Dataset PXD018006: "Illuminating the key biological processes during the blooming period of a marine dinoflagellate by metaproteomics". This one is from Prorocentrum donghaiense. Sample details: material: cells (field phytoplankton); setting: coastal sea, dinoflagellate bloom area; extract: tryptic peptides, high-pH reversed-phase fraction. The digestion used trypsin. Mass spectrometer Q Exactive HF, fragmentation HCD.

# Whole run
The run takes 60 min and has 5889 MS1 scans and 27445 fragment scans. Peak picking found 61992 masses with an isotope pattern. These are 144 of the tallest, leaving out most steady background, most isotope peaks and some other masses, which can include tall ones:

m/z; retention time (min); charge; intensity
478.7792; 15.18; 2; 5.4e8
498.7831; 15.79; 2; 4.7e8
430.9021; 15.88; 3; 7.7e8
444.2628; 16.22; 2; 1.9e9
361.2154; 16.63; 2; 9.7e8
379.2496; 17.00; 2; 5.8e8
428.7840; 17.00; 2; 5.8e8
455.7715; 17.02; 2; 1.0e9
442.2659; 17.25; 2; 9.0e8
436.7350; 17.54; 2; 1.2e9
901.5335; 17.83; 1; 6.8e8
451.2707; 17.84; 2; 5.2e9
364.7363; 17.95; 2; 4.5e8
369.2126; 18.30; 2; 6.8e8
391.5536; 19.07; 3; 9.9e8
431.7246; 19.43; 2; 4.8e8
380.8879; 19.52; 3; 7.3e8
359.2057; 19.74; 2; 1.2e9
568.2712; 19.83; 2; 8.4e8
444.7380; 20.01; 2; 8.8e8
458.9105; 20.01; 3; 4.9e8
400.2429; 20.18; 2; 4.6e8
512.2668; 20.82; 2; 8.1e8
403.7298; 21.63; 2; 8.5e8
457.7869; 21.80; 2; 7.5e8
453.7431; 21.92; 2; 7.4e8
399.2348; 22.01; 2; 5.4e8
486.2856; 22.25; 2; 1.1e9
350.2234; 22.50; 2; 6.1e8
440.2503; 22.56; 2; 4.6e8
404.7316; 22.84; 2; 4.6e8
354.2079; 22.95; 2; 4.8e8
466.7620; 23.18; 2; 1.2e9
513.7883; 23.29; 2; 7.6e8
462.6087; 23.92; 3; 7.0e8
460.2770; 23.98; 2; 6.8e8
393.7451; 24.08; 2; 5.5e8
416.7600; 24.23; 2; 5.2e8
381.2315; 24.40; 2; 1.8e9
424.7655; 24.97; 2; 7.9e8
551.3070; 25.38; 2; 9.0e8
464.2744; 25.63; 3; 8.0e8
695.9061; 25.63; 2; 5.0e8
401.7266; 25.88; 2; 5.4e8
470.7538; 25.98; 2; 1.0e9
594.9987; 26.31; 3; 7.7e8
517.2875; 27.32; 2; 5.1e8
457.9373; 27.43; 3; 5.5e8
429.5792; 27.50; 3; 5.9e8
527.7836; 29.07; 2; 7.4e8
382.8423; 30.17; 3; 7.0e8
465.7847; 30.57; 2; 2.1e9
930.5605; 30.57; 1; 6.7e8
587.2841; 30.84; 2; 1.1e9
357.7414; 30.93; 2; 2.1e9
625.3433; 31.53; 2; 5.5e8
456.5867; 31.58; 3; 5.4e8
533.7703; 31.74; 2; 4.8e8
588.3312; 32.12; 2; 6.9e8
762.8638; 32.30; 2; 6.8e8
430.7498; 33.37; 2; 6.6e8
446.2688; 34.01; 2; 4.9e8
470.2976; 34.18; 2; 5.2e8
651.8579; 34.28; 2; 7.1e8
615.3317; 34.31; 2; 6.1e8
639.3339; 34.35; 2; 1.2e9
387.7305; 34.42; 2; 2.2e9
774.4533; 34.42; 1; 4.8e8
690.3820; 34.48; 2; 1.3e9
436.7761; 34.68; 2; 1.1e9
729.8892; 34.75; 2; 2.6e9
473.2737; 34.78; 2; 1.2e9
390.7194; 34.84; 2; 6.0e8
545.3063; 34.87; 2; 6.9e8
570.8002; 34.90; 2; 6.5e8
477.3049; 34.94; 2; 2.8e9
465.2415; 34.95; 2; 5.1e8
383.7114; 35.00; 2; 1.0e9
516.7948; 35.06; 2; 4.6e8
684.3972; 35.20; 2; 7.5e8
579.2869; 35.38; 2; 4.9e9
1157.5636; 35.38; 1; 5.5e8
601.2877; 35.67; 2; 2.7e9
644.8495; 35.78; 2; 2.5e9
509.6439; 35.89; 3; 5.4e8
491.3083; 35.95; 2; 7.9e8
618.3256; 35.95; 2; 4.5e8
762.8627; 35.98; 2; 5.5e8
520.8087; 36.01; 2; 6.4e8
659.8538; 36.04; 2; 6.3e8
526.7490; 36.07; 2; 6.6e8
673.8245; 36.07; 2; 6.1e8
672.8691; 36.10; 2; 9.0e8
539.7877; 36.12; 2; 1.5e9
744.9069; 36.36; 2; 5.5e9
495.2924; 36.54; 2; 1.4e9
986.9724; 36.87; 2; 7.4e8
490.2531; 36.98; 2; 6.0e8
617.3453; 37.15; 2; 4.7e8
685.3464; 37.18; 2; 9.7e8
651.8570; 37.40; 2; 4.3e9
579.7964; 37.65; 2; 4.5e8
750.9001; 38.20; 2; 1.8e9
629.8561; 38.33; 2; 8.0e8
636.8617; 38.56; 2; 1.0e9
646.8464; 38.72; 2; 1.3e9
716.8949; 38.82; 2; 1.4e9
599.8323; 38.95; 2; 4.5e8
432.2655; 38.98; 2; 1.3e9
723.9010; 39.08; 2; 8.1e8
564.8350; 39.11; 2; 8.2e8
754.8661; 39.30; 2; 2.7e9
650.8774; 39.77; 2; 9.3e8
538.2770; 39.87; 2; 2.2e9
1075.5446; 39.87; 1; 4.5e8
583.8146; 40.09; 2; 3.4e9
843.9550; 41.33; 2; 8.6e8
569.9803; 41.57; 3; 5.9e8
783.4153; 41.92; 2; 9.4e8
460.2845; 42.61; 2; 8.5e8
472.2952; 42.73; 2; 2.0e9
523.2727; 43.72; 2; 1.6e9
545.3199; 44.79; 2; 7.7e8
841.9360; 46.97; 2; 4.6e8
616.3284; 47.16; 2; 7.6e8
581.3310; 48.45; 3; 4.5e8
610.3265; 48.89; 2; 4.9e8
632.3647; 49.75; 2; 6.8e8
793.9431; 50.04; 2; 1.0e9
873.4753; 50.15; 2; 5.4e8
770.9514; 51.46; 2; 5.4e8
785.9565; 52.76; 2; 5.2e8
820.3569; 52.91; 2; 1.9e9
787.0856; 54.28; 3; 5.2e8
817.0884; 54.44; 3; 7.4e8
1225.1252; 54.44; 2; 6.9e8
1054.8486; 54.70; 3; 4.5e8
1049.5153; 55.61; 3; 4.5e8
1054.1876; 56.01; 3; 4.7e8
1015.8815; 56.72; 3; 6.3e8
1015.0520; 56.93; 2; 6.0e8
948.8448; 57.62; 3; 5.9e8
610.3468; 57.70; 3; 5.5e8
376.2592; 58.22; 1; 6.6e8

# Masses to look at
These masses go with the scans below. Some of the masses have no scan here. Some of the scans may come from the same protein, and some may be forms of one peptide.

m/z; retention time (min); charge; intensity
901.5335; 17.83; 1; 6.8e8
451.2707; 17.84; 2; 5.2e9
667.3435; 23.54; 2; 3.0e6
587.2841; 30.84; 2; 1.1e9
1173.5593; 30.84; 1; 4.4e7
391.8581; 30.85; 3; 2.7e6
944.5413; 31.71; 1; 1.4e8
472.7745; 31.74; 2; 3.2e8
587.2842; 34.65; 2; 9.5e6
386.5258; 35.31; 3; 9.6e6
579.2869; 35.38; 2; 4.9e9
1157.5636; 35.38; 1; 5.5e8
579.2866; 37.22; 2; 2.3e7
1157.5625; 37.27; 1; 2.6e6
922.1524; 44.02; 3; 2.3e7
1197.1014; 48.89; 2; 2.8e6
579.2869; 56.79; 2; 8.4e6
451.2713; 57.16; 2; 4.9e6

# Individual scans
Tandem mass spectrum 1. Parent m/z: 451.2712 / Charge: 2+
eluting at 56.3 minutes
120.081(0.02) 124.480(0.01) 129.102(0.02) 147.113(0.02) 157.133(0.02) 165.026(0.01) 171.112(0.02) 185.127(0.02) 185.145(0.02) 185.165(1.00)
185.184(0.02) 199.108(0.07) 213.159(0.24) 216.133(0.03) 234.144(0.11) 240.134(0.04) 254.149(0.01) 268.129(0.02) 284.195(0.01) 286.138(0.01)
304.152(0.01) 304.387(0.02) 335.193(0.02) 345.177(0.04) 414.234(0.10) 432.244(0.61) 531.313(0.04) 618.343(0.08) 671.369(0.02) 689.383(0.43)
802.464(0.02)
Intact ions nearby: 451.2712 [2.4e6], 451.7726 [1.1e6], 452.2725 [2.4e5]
Proposed peptides:
- VIASVPTSK 99%
Fragment ions:
147.113: y1
234.144: y2
335.193: y3
432.244: y4
531.313: y5
618.343: y6
689.383: y7
802.464: y8
213.159: b2
284.195: b3
129.102: y1-18
216.133: y2-18
414.234: y4-18
671.369: y7-18
185.165: a2
157.133: int IA-28
171.112: int PT-28
185.127: int IA
199.108: int PT
268.129: int PTS-18
286.138: int PTS

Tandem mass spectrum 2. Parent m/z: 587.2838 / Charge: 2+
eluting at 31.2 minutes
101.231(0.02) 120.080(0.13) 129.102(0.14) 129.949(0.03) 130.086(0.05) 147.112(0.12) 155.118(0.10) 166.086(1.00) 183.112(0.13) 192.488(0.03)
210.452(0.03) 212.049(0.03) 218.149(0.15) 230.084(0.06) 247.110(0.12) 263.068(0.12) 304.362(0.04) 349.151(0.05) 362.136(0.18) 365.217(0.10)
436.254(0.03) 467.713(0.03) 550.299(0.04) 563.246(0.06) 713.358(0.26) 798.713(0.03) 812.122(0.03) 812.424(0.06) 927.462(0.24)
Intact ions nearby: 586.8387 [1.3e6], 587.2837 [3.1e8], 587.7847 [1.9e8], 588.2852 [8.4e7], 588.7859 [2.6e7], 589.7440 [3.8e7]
Proposed peptides:
- VM[+15.9949]DVYNAFAK 99%
Fragment ions:
147.112: y1
218.149: y2
365.217: y3
436.254: y4
550.299: y5
713.358: y6
812.424: y7
927.462: y8
247.110: b2
362.136: b3
129.102: y1-18
130.086: y1-17
183.112: b2-64
263.068: int M[+15.9949]D
349.151: int YNA
120.080: imm F

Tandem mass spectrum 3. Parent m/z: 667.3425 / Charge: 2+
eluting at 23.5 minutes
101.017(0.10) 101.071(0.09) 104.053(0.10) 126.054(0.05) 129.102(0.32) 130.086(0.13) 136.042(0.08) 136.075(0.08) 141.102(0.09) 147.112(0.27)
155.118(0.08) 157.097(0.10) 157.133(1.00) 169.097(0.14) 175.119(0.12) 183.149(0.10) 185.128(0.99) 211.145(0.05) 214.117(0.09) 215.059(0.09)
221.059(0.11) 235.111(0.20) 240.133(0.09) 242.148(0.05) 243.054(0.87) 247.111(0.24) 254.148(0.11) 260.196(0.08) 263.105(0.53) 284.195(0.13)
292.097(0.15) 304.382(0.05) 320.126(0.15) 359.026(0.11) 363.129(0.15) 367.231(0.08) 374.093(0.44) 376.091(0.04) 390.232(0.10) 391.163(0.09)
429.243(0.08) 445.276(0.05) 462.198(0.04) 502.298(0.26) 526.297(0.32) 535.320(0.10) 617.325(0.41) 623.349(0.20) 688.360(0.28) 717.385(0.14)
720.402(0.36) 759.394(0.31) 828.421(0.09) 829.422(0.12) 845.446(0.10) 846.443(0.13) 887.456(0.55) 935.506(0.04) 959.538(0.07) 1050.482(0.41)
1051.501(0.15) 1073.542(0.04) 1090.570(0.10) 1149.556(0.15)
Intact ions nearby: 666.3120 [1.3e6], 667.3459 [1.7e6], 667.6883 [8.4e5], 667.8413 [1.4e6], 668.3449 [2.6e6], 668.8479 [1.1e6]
Proposed peptides:
- AIVM[+31.9898]GAAADGNALK 90%
Fragment ions:
147.112: y1
260.196: y2
445.276: y4
502.298: y5
617.325: y6
688.360: y7
759.394: y8
887.456: y10
1050.482: y11
1149.556: y12
185.128: b2
284.195: b3
129.102: y1-18
130.086: y1-17
157.133: a2
214.117: int AAA
221.059: int M[+31.9898]G
235.111: int VM[+31.9898]-28
263.105: int VM[+31.9898]
292.097: int M[+31.9898]GA
320.126: int VM[+31.9898]G
363.129: int M[+31.9898]GAA
391.163: int VM[+31.9898]GA
104.053: imm M

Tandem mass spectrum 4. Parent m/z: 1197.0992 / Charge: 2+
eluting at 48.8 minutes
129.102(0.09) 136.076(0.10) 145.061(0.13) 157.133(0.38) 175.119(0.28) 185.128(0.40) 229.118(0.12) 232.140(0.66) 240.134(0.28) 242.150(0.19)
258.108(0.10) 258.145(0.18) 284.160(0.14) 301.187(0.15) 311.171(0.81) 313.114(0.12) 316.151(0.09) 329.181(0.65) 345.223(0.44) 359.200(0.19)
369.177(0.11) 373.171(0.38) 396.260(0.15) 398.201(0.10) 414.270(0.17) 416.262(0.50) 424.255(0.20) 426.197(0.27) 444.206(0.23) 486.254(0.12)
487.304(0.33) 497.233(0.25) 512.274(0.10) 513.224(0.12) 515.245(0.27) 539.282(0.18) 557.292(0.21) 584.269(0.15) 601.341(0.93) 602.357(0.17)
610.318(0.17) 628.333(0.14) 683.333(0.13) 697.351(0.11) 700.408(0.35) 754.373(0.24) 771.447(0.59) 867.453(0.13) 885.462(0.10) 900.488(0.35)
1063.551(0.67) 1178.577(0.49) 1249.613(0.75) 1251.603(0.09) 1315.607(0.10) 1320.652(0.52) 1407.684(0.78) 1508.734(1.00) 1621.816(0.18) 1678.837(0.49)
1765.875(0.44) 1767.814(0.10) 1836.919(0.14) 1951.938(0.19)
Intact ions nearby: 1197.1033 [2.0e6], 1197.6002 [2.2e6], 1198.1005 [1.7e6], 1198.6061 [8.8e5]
Proposed peptides: not identified

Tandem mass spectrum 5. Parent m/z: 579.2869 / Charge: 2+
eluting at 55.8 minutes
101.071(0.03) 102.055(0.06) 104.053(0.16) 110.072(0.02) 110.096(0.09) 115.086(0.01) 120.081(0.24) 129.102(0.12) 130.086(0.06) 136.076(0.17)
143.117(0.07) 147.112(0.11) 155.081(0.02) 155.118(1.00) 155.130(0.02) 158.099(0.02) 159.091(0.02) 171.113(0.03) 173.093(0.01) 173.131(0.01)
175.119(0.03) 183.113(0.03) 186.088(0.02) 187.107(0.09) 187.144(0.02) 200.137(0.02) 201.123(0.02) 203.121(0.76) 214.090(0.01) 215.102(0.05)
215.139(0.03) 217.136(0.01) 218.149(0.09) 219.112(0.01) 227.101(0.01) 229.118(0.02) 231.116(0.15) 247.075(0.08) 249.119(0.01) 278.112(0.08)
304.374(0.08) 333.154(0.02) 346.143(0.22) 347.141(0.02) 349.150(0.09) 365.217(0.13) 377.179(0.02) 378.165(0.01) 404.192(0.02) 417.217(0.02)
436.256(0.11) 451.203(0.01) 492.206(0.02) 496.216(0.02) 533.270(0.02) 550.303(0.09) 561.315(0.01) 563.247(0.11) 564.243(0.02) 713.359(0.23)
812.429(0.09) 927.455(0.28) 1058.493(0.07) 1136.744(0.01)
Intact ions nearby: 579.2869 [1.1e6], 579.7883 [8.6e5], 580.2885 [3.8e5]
Compared with scan 2, this peptide measures about 15.99 Da lighter. The peaks in common include that scan's y1, y2, y3, y4, y5, y6, y7 and y8. Moved by the same mass: scan 2's b2 to 231.116, b3 to 346.143.
Proposed peptides:
- VMDVYNAFAK 99%
Fragment ions:
147.112: y1
218.149: y2
365.217: y3
436.256: y4
550.303: y5
713.359: y6
812.429: y7
927.455: y8
1058.493: y9
231.116: b2
346.143: b3
129.102: y1-18
130.086: y1-17
200.137: y2-18
201.123: y2-17
533.270: y5-17
203.121: a2
186.088: int NA
187.107: int DV-28
215.102: int DV
219.112: int AF
247.075: int MD
278.112: int YN
333.154: int NAF
349.150: int YNA
377.179: int VYN
378.165: int DVY
404.192: int NAFA
492.206: int DVYN
496.216: int YNAF
104.053: imm M
120.081: imm F
136.076: imm Y

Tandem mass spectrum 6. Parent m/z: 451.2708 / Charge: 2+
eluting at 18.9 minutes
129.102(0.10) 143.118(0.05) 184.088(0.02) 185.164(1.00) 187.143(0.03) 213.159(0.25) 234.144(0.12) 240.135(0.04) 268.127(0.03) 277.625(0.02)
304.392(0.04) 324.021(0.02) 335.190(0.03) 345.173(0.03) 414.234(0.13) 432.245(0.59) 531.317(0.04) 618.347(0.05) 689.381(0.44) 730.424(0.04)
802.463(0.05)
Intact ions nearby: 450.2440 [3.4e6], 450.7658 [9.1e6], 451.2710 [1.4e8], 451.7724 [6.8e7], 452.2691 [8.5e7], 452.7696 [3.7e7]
The same precursor as scan 1, but 37 min earlier. Recurring here: scan 1's b2, y2, y3, y4, y5, y6, y7 and y8.
Proposed peptides:
- VIASVPTSK 99%
Fragment ions:
234.144: y2
335.190: y3
432.245: y4
531.317: y5
618.347: y6
689.381: y7
802.463: y8
213.159: b2
129.102: y1-18
414.234: y4-18
185.164: a2

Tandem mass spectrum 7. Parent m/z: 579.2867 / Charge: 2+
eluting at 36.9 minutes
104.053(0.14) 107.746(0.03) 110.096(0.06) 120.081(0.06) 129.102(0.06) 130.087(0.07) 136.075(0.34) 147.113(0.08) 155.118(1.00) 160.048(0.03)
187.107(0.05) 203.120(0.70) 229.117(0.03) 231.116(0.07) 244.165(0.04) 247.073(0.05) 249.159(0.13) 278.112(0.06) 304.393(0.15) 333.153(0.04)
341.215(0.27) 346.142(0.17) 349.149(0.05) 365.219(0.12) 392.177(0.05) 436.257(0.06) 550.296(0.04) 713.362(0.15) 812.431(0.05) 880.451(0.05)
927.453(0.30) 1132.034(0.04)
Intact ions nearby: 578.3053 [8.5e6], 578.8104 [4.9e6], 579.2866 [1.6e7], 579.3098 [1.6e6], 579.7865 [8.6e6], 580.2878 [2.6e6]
Same precursor as scan 5, but 19 min earlier. Recurring here: scan 5's b3, y1, y3, y4, y5, y6, y7 and y8.
Proposed peptides:
- VMDVYNAFAK 99%
Fragment ions:
147.113: y1
365.219: y3
436.257: y4
550.296: y5
713.362: y6
812.431: y7
927.453: y8
231.116: b2
346.142: b3
129.102: y1-18
130.087: y1-17
203.120: a2
247.073: int MD
278.112: int YN
333.153: int NAF
349.149: int YNA
104.053: imm M
120.081: imm F
136.075: imm Y

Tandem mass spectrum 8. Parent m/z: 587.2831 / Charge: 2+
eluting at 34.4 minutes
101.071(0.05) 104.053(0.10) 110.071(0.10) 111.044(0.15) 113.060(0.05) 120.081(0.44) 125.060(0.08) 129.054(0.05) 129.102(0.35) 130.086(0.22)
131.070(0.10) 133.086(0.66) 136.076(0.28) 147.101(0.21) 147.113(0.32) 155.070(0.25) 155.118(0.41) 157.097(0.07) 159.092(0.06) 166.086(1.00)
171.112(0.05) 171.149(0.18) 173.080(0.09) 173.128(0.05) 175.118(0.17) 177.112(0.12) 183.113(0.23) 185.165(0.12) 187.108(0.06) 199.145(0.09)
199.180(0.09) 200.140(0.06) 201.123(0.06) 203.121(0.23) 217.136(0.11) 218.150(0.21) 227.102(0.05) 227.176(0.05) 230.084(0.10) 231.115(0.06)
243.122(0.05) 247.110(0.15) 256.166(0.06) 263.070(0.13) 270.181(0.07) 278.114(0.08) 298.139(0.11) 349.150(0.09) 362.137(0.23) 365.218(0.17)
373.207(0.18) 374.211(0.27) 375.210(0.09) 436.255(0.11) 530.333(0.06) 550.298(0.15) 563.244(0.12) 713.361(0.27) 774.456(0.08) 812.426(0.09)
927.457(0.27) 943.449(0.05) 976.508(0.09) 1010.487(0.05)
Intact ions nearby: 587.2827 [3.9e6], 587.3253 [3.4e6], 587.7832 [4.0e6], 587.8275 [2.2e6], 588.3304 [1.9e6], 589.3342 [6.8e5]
The same precursor as scan 2, but 3 min later. Shared peaks include scan 2's y1, y2, y3, y4, y5, y6, y7 and y8.
Proposed peptides:
- VM[+15.9949]DVYNAFAK 99%
Fragment ions:
147.113: y1
218.150: y2
365.218: y3
436.255: y4
550.298: y5
713.361: y6
812.426: y7
927.457: y8
247.110: b2
362.137: b3
129.102: y1-18
130.086: y1-17
200.140: y2-18
201.123: y2-17
1010.487: y9-64
183.113: b2-64
298.139: b3-64
349.150: int YNA
104.053: imm M
120.081: imm F
136.076: imm Y

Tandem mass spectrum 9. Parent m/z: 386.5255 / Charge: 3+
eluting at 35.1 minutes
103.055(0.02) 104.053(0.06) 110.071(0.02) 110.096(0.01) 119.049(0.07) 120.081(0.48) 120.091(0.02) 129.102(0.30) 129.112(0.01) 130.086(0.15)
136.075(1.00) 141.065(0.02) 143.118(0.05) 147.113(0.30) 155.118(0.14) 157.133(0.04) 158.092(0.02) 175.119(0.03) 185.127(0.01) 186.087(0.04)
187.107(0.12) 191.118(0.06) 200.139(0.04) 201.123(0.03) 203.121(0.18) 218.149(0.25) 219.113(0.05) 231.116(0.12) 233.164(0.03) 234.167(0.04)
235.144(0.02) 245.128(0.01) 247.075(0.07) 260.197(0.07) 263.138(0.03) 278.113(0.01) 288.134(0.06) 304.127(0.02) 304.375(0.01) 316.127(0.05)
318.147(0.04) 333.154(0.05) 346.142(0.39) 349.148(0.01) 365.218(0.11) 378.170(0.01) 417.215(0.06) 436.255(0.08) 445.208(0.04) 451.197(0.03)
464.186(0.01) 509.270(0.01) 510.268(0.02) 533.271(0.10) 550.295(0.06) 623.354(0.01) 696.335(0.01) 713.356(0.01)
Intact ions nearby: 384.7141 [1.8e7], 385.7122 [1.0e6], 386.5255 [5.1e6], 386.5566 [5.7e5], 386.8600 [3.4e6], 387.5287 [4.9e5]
Same neutral mass as scan 7, in a different charge state, but 2 min earlier. Recurring here: scan 7's b2, b3, y1, y3, y4, y5 and y6.
Proposed peptides:
- VMDVYNAFAK 99%
Fragment ions:
147.113: y1
218.149: y2
365.218: y3
436.255: y4
550.295: y5
713.356: y6
231.116: b2
346.142: b3
445.208: b4
129.102: y1-18
130.086: y1-17
200.139: y2-18
201.123: y2-17
533.271: y5-17
696.335: y6-17
203.121: a2
318.147: a3
417.215: a4
158.092: int NA-28
186.087: int NA
191.118: int AF-28
219.113: int AF
235.144: int VY-28
247.075: int MD
263.138: int VY
278.113: int YN
333.154: int NAF
349.148: int YNA
104.053: imm M
120.081: imm F
136.075: imm Y

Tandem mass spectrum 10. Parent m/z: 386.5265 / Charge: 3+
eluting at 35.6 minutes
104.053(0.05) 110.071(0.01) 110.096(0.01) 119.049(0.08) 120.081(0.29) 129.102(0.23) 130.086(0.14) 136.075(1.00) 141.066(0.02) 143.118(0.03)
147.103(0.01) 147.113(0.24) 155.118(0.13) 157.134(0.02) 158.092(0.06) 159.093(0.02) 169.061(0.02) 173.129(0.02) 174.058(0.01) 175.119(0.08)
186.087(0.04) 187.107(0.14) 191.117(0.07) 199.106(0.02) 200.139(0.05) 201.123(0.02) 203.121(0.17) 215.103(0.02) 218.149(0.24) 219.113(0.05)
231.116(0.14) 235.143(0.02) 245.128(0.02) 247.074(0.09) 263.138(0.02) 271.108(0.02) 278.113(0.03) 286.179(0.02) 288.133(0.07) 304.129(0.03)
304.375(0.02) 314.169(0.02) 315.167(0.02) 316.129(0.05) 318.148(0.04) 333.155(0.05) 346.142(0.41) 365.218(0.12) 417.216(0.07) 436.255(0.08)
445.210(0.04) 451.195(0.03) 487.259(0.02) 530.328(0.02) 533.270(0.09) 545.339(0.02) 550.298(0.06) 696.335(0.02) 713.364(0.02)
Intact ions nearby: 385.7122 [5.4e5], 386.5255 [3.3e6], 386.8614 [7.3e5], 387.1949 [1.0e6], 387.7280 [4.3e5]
The same neutral mass as scan 7, in a different charge state. The peaks in common include that scan's b2, b3, y1, y3, y4, y5 and y6.
Proposed peptides:
- VMDVYNAFAK 99%
Fragment ions:
147.113: y1
218.149: y2
365.218: y3
436.255: y4
550.298: y5
713.364: y6
231.116: b2
346.142: b3
445.210: b4
129.102: y1-18
130.086: y1-17
200.139: y2-18
201.123: y2-17
533.270: y5-17
696.335: y6-17
203.121: a2
318.148: a3
417.216: a4
158.092: int NA-28
186.087: int NA
187.107: int DV-28
191.117: int AF-28
215.103: int DV
219.113: int AF
235.143: int VY-28
247.074: int MD
263.138: int VY
278.113: int YN
333.155: int NAF
104.053: imm M
120.081: imm F
136.075: imm Y

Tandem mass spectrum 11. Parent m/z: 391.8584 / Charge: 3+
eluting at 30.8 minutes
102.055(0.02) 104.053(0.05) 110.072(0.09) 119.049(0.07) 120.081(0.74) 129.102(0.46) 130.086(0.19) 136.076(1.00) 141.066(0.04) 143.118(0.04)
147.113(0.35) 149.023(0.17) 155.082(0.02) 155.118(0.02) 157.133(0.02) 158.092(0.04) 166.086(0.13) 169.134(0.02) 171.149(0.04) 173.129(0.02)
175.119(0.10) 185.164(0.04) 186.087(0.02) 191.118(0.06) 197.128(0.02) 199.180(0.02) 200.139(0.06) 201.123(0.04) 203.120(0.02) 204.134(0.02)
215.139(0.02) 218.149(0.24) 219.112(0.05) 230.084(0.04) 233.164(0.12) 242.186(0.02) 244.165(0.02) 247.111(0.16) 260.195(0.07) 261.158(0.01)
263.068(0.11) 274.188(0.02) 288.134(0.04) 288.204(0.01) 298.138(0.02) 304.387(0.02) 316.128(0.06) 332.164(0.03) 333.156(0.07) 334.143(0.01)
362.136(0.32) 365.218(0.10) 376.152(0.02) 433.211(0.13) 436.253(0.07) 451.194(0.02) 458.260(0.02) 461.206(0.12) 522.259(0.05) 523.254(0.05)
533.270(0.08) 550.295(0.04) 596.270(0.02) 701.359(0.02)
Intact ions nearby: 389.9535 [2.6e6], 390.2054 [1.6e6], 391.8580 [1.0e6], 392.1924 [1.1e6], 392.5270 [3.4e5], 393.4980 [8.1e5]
Same neutral mass as scan 2, at another charge and at about the same time. The peaks in common include scan 2's b2, b3, y1, y2, y3, y4 and y5.
Proposed peptides:
- VM[+15.9949]DVYNAFAK 99%
Fragment ions:
147.113: y1
218.149: y2
365.218: y3
436.253: y4
550.295: y5
247.111: b2
362.136: b3
461.206: b4
129.102: y1-18
130.086: y1-17
200.139: y2-18
201.123: y2-17
533.270: y5-17
298.138: b3-64
334.143: a3
433.211: a4
158.092: int NA-28
186.087: int NA
191.118: int AF-28
219.112: int AF
263.068: int M[+15.9949]D
333.156: int NAF
104.053: imm M
120.081: imm F
136.076: imm Y

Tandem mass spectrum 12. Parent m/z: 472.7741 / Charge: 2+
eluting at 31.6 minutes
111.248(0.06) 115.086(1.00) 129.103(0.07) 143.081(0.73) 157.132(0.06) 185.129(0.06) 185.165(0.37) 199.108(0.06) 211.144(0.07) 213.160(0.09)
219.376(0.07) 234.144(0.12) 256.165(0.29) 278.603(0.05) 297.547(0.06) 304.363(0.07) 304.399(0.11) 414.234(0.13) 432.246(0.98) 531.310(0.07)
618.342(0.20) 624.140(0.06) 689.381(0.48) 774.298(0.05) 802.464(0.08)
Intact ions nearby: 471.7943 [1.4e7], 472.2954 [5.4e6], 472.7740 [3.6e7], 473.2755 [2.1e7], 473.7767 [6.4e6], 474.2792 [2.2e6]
Relative to scan 1, the neutral mass is about 43.01 Da heavier. Recurring here: scan 1's y2, y4, y5, y6, y7 and y8. Moved by the same mass: that scan's b2 to 256.165.
Proposed peptides:
- [+43.0058]-VIASVPTSK 90%
Fragment ions:
234.144: y2
432.246: y4
531.310: y5
618.342: y6
689.381: y7
802.464: y8
143.081: b1
256.165: b2
414.234: b4
129.103: y1-18
115.086: a1
157.132: int IA-28
185.129: int IA
199.108: int PT

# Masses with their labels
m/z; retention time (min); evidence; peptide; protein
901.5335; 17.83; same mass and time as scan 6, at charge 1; VIASVPTSK; PCP
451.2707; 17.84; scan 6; VIASVPTSK; PCP
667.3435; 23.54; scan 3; AIVM[+31.9898]GAAADGNALK; PCP
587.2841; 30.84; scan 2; VM[+15.9949]DVYNAFAK; PCP
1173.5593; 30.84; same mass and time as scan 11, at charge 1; VM[+15.9949]DVYNAFAK; PCP
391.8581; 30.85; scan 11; VM[+15.9949]DVYNAFAK; PCP
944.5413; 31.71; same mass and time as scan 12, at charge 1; [+43.0058]-VIASVPTSK; PCP
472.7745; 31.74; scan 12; [+43.0058]-VIASVPTSK; PCP
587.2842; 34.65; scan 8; VM[+15.9949]DVYNAFAK; PCP
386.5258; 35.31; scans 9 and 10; VMDVYNAFAK; PCP
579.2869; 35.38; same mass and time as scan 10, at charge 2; VMDVYNAFAK; PCP
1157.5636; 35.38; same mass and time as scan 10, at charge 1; VMDVYNAFAK; PCP
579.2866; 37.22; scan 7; VMDVYNAFAK; PCP
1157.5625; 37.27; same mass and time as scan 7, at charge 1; VMDVYNAFAK; PCP
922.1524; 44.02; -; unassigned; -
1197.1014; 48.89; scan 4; unassigned; -
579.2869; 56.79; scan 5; VMDVYNAFAK; PCP
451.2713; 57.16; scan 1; VIASVPTSK; PCP

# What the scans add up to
- Scans 1, 2, 3, 5, 6, 7, 8, 9, 10, 11 and 12: 3 peptides of Peridinin-chlorophyll a-binding protein (PCP, A0A2U8YM09, Prorocentrum donghaiense). These scans cover residues 263-276 and 310-328 of its 365 residues.